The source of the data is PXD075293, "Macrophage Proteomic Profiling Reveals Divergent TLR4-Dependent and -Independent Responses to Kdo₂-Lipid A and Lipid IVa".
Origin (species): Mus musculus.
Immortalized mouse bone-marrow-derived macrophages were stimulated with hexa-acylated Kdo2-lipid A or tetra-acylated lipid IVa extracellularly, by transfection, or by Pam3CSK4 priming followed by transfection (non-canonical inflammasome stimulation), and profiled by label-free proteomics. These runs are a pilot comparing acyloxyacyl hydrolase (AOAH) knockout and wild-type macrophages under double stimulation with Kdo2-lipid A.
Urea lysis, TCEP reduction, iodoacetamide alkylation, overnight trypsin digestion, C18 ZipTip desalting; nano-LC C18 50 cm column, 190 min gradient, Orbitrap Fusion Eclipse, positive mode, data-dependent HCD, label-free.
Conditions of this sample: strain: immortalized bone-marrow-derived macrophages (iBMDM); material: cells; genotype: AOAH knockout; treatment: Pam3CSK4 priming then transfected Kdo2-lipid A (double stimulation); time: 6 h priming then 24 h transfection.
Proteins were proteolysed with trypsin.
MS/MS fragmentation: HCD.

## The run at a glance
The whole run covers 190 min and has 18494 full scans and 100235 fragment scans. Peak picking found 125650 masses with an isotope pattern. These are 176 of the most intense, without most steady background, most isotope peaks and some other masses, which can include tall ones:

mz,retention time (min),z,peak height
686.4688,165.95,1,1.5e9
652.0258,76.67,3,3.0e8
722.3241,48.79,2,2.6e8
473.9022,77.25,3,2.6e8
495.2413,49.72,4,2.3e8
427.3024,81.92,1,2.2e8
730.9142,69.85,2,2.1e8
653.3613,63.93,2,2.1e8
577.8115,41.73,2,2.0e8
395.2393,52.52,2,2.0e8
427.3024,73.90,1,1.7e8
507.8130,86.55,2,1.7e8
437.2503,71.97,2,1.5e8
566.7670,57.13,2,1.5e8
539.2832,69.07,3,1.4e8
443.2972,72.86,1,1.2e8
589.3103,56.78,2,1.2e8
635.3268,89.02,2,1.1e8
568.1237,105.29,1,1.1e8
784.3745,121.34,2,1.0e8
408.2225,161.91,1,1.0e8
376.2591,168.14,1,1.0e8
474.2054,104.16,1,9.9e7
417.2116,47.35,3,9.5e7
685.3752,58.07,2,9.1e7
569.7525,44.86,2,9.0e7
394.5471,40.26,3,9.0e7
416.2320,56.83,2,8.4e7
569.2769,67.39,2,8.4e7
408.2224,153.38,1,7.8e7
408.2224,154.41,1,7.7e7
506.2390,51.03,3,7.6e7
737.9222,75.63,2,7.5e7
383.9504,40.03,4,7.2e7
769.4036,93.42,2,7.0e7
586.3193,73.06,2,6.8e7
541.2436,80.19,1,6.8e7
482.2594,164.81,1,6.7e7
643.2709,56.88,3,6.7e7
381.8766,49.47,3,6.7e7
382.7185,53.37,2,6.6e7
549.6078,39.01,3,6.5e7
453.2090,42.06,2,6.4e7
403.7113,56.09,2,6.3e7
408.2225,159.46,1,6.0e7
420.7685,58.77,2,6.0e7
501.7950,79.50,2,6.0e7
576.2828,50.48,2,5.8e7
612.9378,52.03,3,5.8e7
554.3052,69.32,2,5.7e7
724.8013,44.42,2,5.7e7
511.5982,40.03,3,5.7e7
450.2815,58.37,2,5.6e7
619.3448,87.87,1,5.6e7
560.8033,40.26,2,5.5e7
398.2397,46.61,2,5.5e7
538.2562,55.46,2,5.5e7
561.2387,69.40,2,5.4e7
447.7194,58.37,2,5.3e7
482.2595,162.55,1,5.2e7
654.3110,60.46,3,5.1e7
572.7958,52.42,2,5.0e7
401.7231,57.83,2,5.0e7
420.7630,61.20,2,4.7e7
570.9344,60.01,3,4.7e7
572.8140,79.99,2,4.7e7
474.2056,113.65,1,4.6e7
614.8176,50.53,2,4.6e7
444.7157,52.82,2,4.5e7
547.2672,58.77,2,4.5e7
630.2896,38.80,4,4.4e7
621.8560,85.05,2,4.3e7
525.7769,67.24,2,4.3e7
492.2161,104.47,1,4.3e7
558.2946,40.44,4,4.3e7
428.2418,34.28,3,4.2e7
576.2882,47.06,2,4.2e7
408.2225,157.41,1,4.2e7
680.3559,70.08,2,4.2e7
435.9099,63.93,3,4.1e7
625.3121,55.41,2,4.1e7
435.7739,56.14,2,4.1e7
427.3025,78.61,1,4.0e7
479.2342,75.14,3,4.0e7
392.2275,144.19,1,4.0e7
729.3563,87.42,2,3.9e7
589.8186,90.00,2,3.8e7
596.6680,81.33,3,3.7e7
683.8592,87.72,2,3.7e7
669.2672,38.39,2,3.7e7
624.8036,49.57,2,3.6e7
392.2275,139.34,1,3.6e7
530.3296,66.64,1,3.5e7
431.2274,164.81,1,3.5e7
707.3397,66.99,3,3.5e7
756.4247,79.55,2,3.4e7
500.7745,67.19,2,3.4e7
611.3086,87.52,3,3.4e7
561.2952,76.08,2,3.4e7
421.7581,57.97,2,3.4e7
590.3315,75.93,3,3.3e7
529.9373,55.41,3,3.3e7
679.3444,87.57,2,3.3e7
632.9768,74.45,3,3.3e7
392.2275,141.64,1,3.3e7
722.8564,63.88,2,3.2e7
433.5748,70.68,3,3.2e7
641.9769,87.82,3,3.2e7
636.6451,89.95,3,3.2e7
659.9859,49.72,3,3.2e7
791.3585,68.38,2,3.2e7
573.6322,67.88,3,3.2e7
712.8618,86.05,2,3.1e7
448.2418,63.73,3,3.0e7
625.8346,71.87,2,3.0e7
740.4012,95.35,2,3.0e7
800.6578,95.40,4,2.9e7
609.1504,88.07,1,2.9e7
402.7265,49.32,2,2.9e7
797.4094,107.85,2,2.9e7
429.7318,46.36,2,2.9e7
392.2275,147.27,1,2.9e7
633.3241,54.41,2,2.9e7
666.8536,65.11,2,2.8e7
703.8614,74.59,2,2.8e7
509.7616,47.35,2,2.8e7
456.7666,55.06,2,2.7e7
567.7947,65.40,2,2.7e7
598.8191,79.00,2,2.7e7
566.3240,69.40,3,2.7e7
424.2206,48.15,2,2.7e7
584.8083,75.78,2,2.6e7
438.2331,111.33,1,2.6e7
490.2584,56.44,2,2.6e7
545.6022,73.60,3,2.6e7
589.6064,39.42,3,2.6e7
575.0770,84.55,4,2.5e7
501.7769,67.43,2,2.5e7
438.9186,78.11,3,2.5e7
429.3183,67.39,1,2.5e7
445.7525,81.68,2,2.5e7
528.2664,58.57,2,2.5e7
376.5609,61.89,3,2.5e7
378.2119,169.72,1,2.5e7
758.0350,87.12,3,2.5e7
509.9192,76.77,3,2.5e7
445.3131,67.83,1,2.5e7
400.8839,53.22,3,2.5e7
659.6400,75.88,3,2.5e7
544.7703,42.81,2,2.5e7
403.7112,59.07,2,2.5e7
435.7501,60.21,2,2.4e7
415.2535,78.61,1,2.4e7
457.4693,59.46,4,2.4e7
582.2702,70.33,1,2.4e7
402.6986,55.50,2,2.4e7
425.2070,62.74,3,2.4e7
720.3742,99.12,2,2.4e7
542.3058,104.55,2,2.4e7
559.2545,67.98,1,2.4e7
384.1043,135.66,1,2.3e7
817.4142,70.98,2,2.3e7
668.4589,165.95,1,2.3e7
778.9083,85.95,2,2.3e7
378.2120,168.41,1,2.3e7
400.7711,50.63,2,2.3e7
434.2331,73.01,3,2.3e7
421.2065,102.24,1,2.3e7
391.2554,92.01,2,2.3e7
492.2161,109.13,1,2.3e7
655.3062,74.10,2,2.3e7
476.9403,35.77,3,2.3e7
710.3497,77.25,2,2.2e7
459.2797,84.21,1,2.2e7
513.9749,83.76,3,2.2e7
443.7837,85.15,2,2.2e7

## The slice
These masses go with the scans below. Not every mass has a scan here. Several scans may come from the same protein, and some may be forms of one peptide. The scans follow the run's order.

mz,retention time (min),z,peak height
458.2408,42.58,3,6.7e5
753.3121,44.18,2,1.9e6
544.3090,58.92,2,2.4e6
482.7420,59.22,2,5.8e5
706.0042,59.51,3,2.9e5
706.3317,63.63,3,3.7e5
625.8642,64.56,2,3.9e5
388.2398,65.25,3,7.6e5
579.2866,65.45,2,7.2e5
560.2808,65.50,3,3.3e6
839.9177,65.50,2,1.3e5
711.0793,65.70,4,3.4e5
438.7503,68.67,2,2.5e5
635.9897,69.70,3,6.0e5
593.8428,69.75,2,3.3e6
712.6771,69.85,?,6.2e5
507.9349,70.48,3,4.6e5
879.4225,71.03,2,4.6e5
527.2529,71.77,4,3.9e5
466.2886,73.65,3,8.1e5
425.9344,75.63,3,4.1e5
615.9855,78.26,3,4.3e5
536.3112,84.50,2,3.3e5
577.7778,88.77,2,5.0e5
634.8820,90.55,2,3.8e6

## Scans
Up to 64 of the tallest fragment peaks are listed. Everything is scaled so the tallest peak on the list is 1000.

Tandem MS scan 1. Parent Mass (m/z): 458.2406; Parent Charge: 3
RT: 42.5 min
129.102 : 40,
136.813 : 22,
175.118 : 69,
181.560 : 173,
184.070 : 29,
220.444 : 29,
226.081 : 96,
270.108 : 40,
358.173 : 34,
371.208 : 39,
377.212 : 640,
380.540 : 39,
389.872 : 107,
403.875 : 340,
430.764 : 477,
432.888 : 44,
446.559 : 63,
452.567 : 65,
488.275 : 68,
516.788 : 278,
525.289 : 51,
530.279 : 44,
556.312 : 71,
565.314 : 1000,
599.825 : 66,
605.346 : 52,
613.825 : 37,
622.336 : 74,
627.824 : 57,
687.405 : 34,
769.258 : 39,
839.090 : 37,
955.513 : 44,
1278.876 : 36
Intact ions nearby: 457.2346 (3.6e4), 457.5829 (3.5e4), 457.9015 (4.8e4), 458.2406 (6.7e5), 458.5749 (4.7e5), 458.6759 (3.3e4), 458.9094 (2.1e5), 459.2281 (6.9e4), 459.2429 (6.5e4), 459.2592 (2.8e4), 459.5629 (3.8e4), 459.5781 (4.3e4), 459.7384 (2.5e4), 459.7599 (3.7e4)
Marked peaks:
175.118	y1
226.081	b2-18
270.108	internal PGD
377.212	y10(3+)
430.764	y7(2+)
452.567	p-17(3+)
488.275	y8(2+)
516.788	y9(2+)
556.312	y10-18(2+)
565.314	y10(2+)
605.346	y5
613.825	y11-17(2+)
622.336	y11(2+)
Match: (ac)-SNPGDVRPVPHR
ID confidence: 0.99
Close rivals: none

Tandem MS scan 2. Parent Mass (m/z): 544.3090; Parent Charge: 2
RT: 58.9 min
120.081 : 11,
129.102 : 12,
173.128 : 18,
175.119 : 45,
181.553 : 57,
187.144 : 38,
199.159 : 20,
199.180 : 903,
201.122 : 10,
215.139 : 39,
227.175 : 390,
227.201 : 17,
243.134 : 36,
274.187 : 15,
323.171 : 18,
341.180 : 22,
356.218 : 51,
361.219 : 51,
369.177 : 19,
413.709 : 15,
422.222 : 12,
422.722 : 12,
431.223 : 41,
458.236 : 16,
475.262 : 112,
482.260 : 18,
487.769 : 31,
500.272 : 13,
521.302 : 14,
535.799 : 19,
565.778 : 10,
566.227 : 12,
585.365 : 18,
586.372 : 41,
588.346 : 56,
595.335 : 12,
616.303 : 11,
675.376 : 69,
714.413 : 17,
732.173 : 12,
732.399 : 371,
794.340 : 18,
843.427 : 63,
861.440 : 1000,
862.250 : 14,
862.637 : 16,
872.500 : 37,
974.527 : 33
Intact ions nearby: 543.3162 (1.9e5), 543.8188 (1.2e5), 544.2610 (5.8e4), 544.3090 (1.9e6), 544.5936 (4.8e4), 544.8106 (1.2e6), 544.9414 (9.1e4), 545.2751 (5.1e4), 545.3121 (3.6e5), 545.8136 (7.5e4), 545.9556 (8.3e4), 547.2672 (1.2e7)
Marked peaks:
173.128	internal SI-28
175.119	y1
199.180	a2
201.122	internal SI
215.139	internal IE-28
227.175	b2
243.134	internal IE
274.187	y2
356.218	b3
361.219	y3
422.222	y8-18(2+)
422.722	y8-18(2+) M+1
431.223	y8(2+)
458.236	y4-17
475.262	y4
482.260	b5-18
487.769	y9(2+)
500.272	b5
535.799	p-17(2+)
588.346	y5
675.376	y6
732.399	y7
843.427	y8-18
861.440	y8
974.527	y9
Match: LIEGSINSVR
ID confidence: 0.99
Close rivals: none

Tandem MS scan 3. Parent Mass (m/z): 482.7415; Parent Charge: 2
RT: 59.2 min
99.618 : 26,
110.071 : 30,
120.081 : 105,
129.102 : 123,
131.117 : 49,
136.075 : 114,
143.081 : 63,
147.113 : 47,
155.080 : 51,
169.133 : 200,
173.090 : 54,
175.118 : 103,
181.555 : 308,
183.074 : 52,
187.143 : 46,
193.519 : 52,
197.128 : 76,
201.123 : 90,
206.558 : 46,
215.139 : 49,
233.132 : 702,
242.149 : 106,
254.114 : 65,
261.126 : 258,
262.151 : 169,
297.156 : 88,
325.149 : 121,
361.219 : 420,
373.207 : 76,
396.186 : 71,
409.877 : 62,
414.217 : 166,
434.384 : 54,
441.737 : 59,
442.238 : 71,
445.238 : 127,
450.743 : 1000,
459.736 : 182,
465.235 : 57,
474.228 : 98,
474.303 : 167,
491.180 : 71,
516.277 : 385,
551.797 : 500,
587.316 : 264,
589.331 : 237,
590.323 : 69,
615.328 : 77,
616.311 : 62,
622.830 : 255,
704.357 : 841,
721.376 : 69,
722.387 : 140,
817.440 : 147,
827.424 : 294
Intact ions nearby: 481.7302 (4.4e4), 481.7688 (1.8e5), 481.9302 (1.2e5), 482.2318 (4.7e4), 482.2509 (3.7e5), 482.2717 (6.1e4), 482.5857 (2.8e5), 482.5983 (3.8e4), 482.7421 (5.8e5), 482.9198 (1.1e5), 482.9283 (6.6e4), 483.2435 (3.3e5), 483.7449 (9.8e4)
Marked peaks:
175.118	y1
197.128	b2-64
233.132	a2
261.126	b2
262.151	y2
361.219	y3
450.743	p-64(2+)
474.228	p-17(2+)
474.303	y4
491.180	b4
589.331	y5
704.357	y6
817.440	y7
Match: M(ox)LDDIVSR
ID confidence: 0.99
Close rivals: none

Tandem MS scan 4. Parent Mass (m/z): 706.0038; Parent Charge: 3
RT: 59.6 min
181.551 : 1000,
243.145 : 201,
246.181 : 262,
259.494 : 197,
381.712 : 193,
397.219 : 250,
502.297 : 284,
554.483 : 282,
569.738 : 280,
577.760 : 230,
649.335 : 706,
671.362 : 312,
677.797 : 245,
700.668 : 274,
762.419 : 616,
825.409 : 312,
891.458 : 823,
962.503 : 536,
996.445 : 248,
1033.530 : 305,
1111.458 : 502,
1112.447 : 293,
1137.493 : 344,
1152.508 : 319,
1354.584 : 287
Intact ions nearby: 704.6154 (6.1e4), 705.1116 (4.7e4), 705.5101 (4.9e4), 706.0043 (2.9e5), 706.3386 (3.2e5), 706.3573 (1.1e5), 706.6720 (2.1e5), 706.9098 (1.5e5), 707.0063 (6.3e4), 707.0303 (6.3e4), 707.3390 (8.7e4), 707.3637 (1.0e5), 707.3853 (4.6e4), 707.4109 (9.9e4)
Marked peaks:
243.145	b2
246.181	y2
381.712	y6(2+)
397.219	b4
502.297	y4
577.760	b12(2+)
649.335	y5
677.797	b14(2+)
762.419	y6
891.458	y7
962.503	y8
1033.530	y9
1354.584	b14
Match: KNPGVGNGDDEAAELM(ox)QQVK
ID confidence: 0.90
Close rivals: none

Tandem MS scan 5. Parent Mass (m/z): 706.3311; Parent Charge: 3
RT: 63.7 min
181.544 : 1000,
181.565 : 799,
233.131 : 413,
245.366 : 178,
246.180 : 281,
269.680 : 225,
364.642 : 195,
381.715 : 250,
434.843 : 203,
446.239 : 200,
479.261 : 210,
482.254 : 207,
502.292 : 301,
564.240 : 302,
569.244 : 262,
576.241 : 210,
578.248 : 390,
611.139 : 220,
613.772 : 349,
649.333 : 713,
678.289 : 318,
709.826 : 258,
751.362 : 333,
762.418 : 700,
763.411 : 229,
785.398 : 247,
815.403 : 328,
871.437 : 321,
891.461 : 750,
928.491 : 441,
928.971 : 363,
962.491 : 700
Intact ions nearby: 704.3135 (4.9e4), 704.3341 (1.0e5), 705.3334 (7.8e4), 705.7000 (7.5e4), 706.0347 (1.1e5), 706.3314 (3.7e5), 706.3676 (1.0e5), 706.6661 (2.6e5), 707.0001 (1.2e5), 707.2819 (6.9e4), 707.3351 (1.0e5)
Compared with scan 4, the neutral mass is about 0.98 Da heavier. Shared peaks include scan 4's y2, y4, y5, y6, y6(2+), y7 and y8. Moved by the same mass, divided by the ion's charge: scan 4's b12(2+) to 578.248, b14(2+) to 678.289.
Marked peaks:
246.180	y2
381.715	y6(2+)
446.239	y7(2+)
479.261	b5-17
502.292	y4
569.244	b12-18(2+)
578.248	b12(2+)
613.772	b13(2+)
649.333	y5
678.289	b14(2+)
762.418	y6
891.461	y7
962.491	y8
Match: KNPGVGN(deam)GDDEAAELM(ox)QQVK
ID confidence: 0.65
Close rivals: KN(deam)PGVGNGDDEAAELM(ox)QQVK, probability 0.20
Too few site-determining ions to place the modification firmly.

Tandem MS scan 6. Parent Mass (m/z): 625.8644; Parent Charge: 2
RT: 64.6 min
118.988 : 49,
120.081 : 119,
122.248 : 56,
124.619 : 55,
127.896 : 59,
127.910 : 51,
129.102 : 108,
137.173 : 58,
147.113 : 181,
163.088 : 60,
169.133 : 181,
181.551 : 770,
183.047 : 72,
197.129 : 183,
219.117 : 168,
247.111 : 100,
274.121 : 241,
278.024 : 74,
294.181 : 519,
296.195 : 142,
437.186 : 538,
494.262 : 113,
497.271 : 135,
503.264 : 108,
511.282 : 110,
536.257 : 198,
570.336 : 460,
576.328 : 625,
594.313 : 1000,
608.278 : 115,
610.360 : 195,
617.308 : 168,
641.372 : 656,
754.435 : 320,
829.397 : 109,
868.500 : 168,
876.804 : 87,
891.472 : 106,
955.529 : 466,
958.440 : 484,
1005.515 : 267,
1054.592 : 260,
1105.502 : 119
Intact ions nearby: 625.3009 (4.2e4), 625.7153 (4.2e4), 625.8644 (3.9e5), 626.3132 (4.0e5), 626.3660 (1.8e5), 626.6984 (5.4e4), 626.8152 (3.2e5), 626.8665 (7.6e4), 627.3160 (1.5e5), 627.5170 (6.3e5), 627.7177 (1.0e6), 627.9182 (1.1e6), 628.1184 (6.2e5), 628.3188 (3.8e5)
Marked peaks:
169.133	a2
197.129	b2
296.195	b3
497.271	b5
570.336	y6
576.328	y12(2+)
610.360	b6
641.372	y7
868.500	y9
955.529	y10
1054.592	y11
Match: VPVSNIAPAAVGR
ID confidence: 0.99
Close rivals: none

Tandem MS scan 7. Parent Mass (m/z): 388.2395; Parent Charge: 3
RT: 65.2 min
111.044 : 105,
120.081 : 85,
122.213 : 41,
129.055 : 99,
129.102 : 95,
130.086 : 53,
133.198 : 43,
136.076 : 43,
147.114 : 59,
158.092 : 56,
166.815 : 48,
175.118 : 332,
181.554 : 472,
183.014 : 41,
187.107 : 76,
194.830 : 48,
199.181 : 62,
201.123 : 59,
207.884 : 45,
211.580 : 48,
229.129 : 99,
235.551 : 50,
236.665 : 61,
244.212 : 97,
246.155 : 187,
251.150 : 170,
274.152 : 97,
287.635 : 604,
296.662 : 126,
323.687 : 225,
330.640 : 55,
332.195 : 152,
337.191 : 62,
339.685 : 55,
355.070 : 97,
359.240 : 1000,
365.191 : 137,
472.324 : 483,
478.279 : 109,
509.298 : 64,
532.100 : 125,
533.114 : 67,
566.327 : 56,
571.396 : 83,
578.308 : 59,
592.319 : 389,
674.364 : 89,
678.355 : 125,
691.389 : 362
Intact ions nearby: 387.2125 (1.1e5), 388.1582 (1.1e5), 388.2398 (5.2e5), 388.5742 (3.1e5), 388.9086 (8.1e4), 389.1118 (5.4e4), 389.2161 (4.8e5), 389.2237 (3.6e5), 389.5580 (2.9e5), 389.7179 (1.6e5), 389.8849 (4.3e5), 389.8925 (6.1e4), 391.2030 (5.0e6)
Marked peaks:
158.092	y1-17
175.118	y1
229.129	y2-17
236.665	y4(2+)
246.155	y2
251.150	b2
296.662	b5(2+)
337.191	b6-18(2+)
359.240	y3
365.191	b3
472.324	y4
478.279	b4
571.396	y5
592.319	b5
674.364	b6-17
691.389	b6
Match: IHNLNVILAR
ID confidence: 0.99
Close rivals: none

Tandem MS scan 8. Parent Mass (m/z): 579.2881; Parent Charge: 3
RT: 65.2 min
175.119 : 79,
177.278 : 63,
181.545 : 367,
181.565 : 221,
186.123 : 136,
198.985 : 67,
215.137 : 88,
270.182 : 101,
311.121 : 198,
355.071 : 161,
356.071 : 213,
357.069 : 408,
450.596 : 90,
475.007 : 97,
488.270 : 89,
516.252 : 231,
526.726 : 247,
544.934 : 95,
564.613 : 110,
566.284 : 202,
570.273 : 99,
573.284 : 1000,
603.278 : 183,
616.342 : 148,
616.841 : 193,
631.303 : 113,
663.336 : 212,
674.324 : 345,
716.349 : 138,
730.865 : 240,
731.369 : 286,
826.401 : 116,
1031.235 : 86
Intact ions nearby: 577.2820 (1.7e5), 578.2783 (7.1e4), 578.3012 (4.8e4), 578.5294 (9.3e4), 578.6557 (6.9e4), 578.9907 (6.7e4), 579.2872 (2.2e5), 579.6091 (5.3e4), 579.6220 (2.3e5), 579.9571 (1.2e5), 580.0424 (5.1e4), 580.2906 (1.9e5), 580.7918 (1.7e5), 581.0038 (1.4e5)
Marked peaks:
175.119	y1
566.284	y9(2+)
573.284	p-18(3+)
603.278	y5
674.324	y11(2+)
716.349	y6
730.865	y12(2+)
731.369	y12(2+) M+1
Match: QFLSETEK(cam)LSPEDR
ID confidence: 0.25
Close rivals: QFLSETE(cam)KLSPEDR, probability 0.15
Too few site-determining ions to place the modification firmly.

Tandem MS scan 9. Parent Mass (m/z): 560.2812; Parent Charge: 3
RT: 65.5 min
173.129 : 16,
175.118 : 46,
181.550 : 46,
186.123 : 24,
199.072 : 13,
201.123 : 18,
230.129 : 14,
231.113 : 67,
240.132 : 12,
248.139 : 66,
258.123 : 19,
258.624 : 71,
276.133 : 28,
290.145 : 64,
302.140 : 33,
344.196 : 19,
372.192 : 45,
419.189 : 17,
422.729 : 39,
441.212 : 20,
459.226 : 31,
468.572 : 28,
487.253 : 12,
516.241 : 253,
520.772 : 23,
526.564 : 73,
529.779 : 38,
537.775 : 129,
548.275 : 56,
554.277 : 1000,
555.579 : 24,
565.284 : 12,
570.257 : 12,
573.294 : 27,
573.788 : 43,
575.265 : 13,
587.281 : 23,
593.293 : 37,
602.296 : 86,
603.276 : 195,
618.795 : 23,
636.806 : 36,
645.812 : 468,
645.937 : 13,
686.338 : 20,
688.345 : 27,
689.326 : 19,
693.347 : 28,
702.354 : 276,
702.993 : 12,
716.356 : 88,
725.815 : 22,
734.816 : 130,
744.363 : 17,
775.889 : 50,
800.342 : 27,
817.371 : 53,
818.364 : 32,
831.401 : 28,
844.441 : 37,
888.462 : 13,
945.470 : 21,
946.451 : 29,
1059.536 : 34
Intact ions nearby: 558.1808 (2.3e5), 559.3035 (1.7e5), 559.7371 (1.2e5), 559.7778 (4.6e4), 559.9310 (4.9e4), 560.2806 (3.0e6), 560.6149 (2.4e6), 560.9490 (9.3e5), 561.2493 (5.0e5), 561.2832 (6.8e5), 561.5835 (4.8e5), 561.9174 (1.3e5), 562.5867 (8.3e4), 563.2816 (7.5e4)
Marked peaks:
173.129	internal LS-28
175.118	y1
201.123	internal LS
248.139	a2
258.123	b2-18
258.624	y4(2+)
276.133	b2
290.145	y2
302.140	y5(2+)
372.192	b3-17
419.189	y3
422.729	y7(2+)
459.226	b4-17
468.572	y12(3+)
487.253	y8(2+)
516.241	y4
529.779	b9-18(2+)
537.775	y9(2+)
554.277	p-18(3+)
573.294	b10-18(2+)
573.788	b10-17(2+)
587.281	b5-18
593.293	y10-18(2+)
602.296	y10(2+)
603.276	y5
636.806	y11-18(2+)
645.812	y11(2+)
686.338	b12-18(2+)
693.347	y12-18(2+)
702.354	y12(2+)
716.356	y6
775.889	y13(2+)
817.371	b7-18
945.470	b8-18
946.451	b8-17
1059.536	b9-17
Match: QFLSETEKLSPEDR
ID confidence: 0.99
Close rivals: none

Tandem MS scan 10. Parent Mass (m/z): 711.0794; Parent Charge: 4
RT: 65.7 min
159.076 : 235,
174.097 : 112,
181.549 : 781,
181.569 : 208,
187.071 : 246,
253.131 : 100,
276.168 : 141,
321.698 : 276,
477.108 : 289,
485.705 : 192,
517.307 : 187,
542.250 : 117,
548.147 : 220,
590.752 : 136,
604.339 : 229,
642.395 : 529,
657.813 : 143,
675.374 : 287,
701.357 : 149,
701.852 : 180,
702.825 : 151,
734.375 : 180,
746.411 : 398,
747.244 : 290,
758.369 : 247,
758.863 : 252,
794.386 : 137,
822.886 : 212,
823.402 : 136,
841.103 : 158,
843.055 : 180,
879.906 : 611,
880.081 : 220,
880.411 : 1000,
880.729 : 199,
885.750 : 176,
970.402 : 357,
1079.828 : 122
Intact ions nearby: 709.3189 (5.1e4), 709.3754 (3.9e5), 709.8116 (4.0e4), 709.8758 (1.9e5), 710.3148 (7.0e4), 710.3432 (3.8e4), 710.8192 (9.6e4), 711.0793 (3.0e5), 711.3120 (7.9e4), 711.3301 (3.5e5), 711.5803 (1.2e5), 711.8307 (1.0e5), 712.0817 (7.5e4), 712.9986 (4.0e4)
Marked peaks:
159.076	a2
187.071	b2
321.698	y5(2+)
485.705	b9(2+)
542.250	b10(2+)
590.752	b11-17(2+)
642.395	y5
758.369	y13(2+)
822.886	y14(2+)
843.055	y22(3+)
879.906	y15(2+)
880.411	y15(2+) M+1
885.750	y23(3+)
970.402	b9
Match: DAQM(ox)VHSNALNEDTQDELGDPRLEK
ID confidence: 0.90
Close rivals: none

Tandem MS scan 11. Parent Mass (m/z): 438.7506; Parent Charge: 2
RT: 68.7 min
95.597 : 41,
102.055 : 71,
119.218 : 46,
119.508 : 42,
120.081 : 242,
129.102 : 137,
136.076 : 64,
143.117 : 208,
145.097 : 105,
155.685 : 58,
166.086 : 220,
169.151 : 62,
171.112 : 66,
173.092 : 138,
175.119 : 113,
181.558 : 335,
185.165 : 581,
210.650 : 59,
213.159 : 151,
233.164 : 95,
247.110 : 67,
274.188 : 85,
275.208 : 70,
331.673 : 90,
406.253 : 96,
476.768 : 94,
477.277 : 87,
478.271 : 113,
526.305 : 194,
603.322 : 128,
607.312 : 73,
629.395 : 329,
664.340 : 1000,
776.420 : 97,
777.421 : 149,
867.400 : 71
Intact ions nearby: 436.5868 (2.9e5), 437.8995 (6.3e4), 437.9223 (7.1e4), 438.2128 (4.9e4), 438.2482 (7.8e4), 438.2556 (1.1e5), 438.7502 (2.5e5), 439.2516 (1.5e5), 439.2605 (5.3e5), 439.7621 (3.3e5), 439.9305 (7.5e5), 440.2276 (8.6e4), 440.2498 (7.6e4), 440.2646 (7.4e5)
Marked peaks:
102.055	imm E
120.081	imm F
143.117	internal LG-28
171.112	internal LG
175.119	y1
185.165	a2
213.159	b2
274.188	y2
478.271	y4
603.322	b6
607.312	y5
664.340	y6
777.421	y7
Match: VLGEFGVR
ID confidence: 0.99
Close rivals: none

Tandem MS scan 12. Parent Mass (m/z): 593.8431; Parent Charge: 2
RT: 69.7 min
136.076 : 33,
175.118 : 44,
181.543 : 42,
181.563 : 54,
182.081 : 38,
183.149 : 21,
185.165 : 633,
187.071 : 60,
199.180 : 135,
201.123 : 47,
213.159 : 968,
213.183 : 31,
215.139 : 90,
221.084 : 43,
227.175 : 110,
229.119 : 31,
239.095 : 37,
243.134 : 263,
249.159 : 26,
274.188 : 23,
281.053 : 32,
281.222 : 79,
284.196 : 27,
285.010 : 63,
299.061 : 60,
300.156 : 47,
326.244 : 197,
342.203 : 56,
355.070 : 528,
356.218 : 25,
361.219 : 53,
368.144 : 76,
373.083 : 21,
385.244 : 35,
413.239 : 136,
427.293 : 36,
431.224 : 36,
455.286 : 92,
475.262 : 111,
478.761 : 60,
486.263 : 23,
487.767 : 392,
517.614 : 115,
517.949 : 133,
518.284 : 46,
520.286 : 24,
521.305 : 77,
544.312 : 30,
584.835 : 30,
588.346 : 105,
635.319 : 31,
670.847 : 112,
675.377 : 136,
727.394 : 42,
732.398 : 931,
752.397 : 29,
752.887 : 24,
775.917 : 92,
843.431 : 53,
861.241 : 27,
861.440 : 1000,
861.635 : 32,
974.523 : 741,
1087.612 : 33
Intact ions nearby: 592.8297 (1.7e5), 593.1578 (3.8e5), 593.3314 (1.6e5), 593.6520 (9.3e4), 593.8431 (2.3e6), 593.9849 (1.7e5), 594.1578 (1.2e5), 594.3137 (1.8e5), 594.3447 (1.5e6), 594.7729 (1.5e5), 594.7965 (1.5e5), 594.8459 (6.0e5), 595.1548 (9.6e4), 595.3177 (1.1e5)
Against scan 2, the neutral mass is about 99.07 Da heavier. The peaks in common include that scan's y4, y5, y6, y7, y8, y8(2+), y9 and y9(2+). Shifted by that mass: scan 2's b2 to 326.244 (b3 here), b3 to 455.286 (b4 here).
Marked peaks:
175.118	y1
185.165	a2
187.071	internal EG
199.180	internal LI-28
201.123	internal SI
213.159	b2
215.139	internal IE-28
227.175	internal LI
243.134	internal IE
274.188	y2
300.156	internal IEG
326.244	b3
356.218	internal LIE
361.219	y3
413.239	internal LIEG
427.293	a4
431.224	y8(2+)
455.286	b4
475.262	y4
478.761	y9-18(2+)
487.767	y9(2+)
544.312	y10(2+)
584.835	p-18(2+)
588.346	y5
675.377	y6
732.398	y7
843.431	y8-18
861.440	y8
974.523	y9
1087.612	y10
Match: VLIEGSINSVR
ID confidence: 0.99
Close rivals: none

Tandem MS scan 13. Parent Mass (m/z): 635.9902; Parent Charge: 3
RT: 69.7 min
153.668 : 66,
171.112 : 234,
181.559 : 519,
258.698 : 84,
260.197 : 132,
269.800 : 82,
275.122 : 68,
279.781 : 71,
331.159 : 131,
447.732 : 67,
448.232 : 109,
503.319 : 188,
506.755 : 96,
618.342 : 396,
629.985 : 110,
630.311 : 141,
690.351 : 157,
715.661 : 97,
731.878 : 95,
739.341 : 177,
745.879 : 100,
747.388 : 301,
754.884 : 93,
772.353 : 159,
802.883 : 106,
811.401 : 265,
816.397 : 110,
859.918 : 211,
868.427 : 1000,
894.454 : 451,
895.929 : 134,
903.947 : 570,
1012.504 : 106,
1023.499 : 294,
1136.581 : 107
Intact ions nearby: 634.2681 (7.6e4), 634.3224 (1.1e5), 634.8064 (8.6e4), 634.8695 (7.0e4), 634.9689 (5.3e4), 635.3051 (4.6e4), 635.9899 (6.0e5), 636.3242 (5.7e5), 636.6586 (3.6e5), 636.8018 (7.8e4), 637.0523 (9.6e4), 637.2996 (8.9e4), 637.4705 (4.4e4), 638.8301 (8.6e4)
Marked peaks:
171.112	b2
260.197	y2
447.732	y8(2+)
503.319	y5
506.755	b9(2+)
618.342	y6
629.985	p-18(3+)
630.311	p-17(3+)
690.351	y12(2+)
747.388	y7
811.401	y14(2+)
859.918	y15-17(2+)
868.427	y15(2+)
894.454	y8
903.947	y16(2+)
1012.504	b9
1023.499	y9
1136.581	y10
Match: VANNQDKLEFEDGSVLK
ID confidence: 0.99
Close rivals: none

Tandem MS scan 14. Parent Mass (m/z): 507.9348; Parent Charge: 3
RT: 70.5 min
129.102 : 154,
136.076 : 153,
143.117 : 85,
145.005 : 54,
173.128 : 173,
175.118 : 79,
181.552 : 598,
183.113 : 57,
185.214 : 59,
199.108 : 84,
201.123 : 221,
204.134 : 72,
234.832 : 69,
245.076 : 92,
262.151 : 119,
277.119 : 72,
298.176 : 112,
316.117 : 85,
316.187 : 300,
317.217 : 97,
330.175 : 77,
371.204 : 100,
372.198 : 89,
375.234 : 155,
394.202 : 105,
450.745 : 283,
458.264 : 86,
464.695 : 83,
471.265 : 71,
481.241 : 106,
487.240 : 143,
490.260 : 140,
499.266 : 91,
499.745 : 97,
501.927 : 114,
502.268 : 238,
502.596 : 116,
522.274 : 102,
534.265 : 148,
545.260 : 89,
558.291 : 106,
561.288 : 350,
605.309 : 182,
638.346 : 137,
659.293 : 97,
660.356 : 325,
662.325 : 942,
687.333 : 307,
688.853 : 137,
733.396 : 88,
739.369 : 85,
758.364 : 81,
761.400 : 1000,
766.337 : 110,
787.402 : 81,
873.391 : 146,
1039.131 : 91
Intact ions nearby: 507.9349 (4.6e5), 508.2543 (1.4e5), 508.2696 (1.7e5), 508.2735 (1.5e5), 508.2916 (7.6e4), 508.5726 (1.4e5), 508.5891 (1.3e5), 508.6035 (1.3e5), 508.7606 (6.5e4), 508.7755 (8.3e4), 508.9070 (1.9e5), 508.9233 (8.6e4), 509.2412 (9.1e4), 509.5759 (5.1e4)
Marked peaks:
129.102	y1-18
136.076	imm Y
173.128	internal VT-28
183.113	internal VT-18
201.123	internal VT
204.134	y2
245.076	internal DE
317.217	y3
371.204	b3
372.198	b7-18(2+)
501.927	p-18(3+)
534.265	b4
561.288	y5
605.309	b5
660.356	y6
662.325	b6
733.396	a7
761.400	b7
Match: RVDYAGVTVDELGK
ID confidence: 0.99
Close rivals: none

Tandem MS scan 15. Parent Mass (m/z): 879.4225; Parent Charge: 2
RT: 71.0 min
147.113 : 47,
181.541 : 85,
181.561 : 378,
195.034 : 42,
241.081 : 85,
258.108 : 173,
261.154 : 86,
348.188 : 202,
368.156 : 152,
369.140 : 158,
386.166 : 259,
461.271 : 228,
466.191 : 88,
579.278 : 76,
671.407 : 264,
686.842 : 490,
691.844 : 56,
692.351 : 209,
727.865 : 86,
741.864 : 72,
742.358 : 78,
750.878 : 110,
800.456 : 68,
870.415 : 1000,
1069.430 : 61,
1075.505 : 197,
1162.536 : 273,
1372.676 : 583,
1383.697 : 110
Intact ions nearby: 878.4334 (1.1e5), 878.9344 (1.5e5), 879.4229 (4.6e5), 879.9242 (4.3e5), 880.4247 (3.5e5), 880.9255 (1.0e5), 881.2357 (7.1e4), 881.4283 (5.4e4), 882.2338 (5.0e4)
Marked peaks:
147.113	y1
241.081	b2-17
258.108	b2
261.154	y2
348.188	y3
368.156	b3-18
369.140	b3-17
386.166	b3
461.271	y4
466.191	b4-17
579.278	b5-17
671.407	y6
686.842	y12(2+)
741.864	y13-18(2+)
742.358	y13-17(2+)
750.878	y13(2+)
800.456	y7
870.415	p-18(2+)
1069.430	b9-18
1075.505	y9
1162.536	y10
1372.676	y12
Match: QEQPLSC(cam)DEPILSNK
ID confidence: 0.99
Close rivals: none

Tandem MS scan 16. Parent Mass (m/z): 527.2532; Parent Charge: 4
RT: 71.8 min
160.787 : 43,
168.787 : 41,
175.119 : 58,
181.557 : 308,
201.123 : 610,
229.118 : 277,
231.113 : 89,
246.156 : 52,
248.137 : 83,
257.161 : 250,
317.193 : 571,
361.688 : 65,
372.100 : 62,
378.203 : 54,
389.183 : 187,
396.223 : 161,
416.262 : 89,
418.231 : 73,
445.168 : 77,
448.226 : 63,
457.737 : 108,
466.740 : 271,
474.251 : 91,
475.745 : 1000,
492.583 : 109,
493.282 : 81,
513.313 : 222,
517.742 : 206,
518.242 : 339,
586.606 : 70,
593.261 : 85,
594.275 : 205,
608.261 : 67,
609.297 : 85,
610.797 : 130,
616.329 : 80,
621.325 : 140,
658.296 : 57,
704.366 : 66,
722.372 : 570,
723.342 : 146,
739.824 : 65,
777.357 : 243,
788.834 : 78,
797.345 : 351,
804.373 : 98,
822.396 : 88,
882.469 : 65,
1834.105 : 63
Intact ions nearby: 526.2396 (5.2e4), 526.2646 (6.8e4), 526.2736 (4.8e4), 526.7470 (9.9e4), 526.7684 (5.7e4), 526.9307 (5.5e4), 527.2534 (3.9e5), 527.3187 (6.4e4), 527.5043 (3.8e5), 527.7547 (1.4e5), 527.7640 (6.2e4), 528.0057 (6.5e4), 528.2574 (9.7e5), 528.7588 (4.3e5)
Marked peaks:
175.119	y1
246.156	y2
257.161	y5(2+)
317.193	y3
416.262	y4
513.313	y5
609.297	b5
610.797	y11(2+)
658.296	b11(2+)
723.342	b6
739.824	b12(2+)
788.834	b13-17(2+)
797.345	b13(2+)
Match: KFFDANYDGKEYDPVAAR
ID confidence: 0.99
Close rivals: none

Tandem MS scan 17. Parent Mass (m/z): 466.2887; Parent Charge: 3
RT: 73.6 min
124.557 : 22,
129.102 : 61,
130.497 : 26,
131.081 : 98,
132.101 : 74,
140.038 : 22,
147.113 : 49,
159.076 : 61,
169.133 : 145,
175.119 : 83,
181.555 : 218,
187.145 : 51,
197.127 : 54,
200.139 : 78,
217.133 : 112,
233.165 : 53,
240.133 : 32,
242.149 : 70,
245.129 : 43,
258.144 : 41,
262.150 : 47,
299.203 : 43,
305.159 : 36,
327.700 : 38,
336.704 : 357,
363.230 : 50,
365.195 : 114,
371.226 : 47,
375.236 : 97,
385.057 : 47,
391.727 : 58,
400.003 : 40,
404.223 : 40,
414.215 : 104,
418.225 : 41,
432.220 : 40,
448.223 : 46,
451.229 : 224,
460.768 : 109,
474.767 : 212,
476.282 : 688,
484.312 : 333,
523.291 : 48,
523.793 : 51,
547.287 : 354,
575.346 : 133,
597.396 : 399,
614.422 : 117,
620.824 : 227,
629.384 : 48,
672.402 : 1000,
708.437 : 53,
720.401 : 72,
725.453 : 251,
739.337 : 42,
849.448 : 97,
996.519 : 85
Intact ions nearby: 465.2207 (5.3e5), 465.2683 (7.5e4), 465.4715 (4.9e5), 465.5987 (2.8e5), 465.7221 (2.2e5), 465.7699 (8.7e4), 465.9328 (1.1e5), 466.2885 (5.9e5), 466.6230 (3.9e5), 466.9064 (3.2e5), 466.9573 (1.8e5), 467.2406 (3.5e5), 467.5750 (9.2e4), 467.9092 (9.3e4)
Marked peaks:
169.133	internal PV-28
175.119	y1
197.127	internal PV
240.133	b2-18
242.149	internal LQ
258.144	b2
262.150	y2
299.203	b5(2+)
327.700	y6-18(2+)
336.704	y6(2+)
363.230	b6(2+)
371.226	b3
375.236	y3
391.727	y7-18(2+)
476.282	y4
484.312	b4
575.346	y5
597.396	b5
672.402	y6
725.453	b6
Match: KELLLQPVTISR
ID confidence: 0.99
Close rivals: none

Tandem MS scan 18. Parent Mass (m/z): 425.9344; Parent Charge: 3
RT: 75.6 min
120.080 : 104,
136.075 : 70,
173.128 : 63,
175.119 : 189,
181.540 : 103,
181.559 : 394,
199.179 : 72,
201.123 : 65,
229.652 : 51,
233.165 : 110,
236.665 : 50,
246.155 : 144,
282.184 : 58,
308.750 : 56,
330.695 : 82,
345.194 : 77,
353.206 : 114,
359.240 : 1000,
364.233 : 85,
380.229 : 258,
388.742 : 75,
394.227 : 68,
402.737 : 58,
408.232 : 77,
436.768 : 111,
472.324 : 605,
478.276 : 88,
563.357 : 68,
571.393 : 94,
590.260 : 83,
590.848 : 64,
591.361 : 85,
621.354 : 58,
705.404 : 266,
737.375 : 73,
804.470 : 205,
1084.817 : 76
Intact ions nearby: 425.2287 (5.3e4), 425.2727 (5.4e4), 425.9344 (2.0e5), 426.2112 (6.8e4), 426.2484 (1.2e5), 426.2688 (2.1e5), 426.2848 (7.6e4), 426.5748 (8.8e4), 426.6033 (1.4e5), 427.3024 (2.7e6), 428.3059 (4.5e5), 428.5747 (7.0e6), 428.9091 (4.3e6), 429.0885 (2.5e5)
Relative to scan 7, the neutral mass is about 113.08 Da heavier. Recurring here: that scan's y1, y2, y3, y4, y4(2+) and y5. Shifted by that mass, divided by the ion's charge: scan 7's b2 to 364.233 (b3 here), b3 to 478.276 (b4 here), b4 to 591.361 (b5 here), b5 to 705.404 (b6 here), b5(2+) to 353.206 (b6(2+) here).
Marked peaks:
175.119	y1
199.179	a2
236.665	y4(2+)
246.155	y2
353.206	b6(2+)
359.240	y3
364.233	b3
394.227	b7-17(2+)
402.737	b7(2+)
472.324	y4
478.276	b4
571.393	y5
591.361	b5
705.404	b6
804.470	b7
Match: LIHNLNVILAR
ID confidence: 0.99
Close rivals: none

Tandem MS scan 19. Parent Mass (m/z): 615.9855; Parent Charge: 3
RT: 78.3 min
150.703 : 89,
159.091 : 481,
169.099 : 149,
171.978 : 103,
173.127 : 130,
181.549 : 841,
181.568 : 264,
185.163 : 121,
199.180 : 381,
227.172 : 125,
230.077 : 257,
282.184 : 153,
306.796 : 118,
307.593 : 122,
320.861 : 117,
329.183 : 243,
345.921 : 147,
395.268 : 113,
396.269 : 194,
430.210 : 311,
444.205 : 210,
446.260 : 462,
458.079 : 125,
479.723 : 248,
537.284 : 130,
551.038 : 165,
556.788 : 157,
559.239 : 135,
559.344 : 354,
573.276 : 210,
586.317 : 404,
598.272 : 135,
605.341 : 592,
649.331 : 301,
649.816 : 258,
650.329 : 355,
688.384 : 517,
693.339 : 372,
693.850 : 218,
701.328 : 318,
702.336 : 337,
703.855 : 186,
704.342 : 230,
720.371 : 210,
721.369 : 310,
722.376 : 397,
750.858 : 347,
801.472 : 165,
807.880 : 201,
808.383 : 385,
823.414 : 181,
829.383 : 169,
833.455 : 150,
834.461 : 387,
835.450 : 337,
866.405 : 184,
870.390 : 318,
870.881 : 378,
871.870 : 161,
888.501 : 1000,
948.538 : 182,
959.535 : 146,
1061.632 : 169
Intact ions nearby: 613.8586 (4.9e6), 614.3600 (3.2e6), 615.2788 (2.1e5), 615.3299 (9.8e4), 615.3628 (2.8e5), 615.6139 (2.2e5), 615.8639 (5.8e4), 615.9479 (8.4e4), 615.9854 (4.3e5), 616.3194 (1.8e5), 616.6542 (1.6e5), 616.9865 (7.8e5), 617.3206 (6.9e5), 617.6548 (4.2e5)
Marked peaks:
159.091	imm W
329.183	b3
444.205	b7(2+)
446.260	y4
479.723	b8(2+)
559.344	y5
573.276	b5
688.384	y6
701.328	b6
702.336	y12-17(2+)
801.472	y7
870.390	b7-17
888.501	y8
959.535	y9
Match: KAEPM(ox)QWASLELPTTK
ID confidence: 0.99
Close rivals: none

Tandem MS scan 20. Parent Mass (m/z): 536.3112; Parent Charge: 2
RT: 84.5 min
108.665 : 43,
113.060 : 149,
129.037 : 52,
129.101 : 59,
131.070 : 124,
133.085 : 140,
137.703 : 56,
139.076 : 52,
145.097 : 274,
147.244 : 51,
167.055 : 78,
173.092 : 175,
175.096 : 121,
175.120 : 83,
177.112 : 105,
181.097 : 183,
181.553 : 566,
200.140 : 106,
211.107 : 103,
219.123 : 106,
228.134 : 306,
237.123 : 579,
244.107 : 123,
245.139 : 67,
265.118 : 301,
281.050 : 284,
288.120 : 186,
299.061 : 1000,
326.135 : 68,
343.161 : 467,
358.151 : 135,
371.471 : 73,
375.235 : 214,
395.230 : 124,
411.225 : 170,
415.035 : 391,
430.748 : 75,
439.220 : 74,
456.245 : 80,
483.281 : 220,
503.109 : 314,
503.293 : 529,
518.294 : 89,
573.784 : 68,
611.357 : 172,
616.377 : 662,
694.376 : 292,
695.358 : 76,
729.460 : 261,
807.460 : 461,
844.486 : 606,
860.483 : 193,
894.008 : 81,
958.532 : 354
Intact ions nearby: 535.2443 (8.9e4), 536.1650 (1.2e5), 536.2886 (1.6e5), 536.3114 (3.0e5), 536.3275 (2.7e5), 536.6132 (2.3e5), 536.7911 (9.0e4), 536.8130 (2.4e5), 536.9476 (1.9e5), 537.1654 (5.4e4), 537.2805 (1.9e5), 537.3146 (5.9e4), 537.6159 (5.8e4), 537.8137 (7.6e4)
Marked peaks:
175.120	y1
200.140	a2
211.107	b2-17
228.134	b2
326.135	b3-17
343.161	b3
375.235	y3
439.220	b4-17
456.245	b4
503.293	y4
616.377	y5
729.460	y6
844.486	y7
958.532	y8
Match: INDLLQSLR
ID confidence: 0.99
Close rivals: none

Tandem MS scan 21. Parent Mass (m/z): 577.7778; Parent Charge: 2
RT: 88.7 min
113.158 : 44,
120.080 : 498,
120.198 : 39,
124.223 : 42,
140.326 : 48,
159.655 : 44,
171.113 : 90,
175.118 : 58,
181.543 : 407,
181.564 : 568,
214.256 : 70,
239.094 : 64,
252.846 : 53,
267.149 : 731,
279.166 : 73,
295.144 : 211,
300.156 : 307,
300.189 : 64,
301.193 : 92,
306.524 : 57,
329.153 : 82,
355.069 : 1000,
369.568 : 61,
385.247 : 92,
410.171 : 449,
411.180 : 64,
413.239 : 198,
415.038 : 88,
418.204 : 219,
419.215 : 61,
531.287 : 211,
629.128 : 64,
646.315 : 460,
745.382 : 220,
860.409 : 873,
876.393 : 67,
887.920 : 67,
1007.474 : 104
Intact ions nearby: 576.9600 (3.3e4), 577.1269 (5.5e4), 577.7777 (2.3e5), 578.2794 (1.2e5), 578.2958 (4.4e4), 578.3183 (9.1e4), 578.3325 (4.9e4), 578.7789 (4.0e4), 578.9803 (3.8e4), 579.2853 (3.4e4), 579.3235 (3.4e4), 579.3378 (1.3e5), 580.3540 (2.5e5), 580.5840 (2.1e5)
Marked peaks:
120.080	imm F
171.113	internal IG
175.118	y1
267.149	a2
295.144	b2
410.171	b3
418.204	y4
531.287	y5
646.315	y6
745.382	y7
860.409	y8
1007.474	y9
Match: FFDVDIGGER
ID confidence: 0.99
Close rivals: none

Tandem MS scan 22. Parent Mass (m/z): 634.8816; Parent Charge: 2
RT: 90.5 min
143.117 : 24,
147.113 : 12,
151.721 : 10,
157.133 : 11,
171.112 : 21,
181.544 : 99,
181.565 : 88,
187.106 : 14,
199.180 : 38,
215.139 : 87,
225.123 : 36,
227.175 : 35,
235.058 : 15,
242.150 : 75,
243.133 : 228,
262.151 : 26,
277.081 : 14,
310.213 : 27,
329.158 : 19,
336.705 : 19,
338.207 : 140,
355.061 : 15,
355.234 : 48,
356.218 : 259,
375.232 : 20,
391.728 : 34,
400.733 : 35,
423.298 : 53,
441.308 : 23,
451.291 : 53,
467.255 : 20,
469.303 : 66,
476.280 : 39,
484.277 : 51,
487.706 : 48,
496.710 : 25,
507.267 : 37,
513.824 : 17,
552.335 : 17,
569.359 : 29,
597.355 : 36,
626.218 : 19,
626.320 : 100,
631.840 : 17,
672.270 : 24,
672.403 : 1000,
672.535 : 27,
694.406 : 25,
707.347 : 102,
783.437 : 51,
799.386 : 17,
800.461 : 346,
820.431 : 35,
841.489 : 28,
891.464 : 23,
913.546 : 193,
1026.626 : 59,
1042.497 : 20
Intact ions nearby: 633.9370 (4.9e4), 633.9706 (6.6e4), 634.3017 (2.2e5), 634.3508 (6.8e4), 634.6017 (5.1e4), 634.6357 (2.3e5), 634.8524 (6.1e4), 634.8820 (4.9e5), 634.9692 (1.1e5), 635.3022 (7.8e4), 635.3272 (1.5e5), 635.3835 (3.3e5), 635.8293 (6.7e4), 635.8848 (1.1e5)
Against scan 17, this peptide measures about 128.10 Da lighter. Shared peaks include that scan's y2, y3, y4, y6 and y6(2+). Shifted by that mass: scan 17's b3 to 243.133 (b2 here), b4 to 356.218 (b3 here), b5 to 469.303 (b4 here), b6 to 597.355 (b5 here).
Marked peaks:
199.180	internal LL-28
215.139	a2
225.123	b2-18
227.175	internal LL
242.150	internal LQ
243.133	b2
262.151	y2
336.705	y6(2+)
338.207	b3-18
355.234	internal LLQ
356.218	b3
375.232	y3
391.728	y7-18(2+)
400.733	y7(2+)
441.308	a4
451.291	b4-18
469.303	b4
476.280	y4
513.824	y9(2+)
597.355	b5
672.403	y6
694.406	b6
783.437	y7-17
800.461	y7
913.546	y8
1026.626	y9
Match: ELLLQPVTISR
ID confidence: 0.99
Close rivals: none

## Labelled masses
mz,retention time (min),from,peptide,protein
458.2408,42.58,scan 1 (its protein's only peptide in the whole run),(ac)-SNPGDVRPVPHR,Cdkn1a (rests on one peptide)
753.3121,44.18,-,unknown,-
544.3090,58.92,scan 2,LIEGSINSVR,Arpc4
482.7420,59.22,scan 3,M(ox)LDDIVSR,Khsrp
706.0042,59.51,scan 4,KNPGVGNGDDEAAELM(ox)QQVK,Mapre1
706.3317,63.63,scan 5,KNPGVGN(deam)GDDEAAELM(ox)QQVK (site uncertain),Mapre1
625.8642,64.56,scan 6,VPVSNIAPAAVGR,Pdxdc1
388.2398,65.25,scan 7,IHNLNVILAR,Lrpap1
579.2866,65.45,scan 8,QFLSETEK(cam)LSPEDR (only a guess),"Uchl1, if the peptide is right"
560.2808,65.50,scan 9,QFLSETEKLSPEDR,Uchl1
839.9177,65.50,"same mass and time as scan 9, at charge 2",QFLSETEKLSPEDR,Uchl1
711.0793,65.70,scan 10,DAQM(ox)VHSNALNEDTQDELGDPRLEK,Lrpap1
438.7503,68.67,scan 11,VLGEFGVR,Polr1c
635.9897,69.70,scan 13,VANNQDKLEFEDGSVLK,Uchl1
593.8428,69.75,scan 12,VLIEGSINSVR,Arpc4
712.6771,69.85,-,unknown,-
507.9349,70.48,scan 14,RVDYAGVTVDELGK,Pebp1
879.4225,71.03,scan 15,QEQPLSC(cam)DEPILSNK,Pebp1
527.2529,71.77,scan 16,KFFDANYDGKEYDPVAAR,Mapre1
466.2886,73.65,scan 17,KELLLQPVTISR,Arpc4
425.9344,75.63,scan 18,LIHNLNVILAR,Lrpap1
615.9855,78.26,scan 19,KAEPM(ox)QWASLELPTTK,Chordc1
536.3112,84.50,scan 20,INDLLQSLR,Khsrp
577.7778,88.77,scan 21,FFDVDIGGER,Ppid
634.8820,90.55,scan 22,ELLLQPVTISR,Arpc4

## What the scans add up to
- Scans 2, 12, 17 and 22: 4 peptides of Actin-related protein 2/3 complex subunit 4 (Arpc4, P59999). These scans cover residues 44-55 and 61-71 of its 168 residues.
- Scans 3 and 20: 2 peptides of Far upstream element-binding protein 2 (Khsrp, Q3U0V1). These scans cover residues 208-215 and 387-395 of its 748 residues.
- Scans 4, 5 and 16: 2 peptides of Microtubule-associated protein RP/EB family member 1 (Mapre1, Q61166). These scans cover residues 113-130 and 182-201 of its 268 residues.
- Scans 7, 10 and 18: 3 peptides of Alpha-2-macroglobulin receptor-associated protein (Lrpap1, P55302). These scans cover residues 114-124 and 132-156 of its 360 residues.
- Scans 9 and 13: 2 peptides of Ubiquitin carboxyl-terminal hydrolase isozyme L1 (Uchl1, Q9R0P9). These scans cover residues 99-129 of its 223 residues. Scan 8 may belong here too.
- Scans 14 and 15: 2 peptides of Phosphatidylethanolamine-binding protein 1 (Pebp1, P70296). These scans cover residues 26-39 and 127-141 of its 187 residues.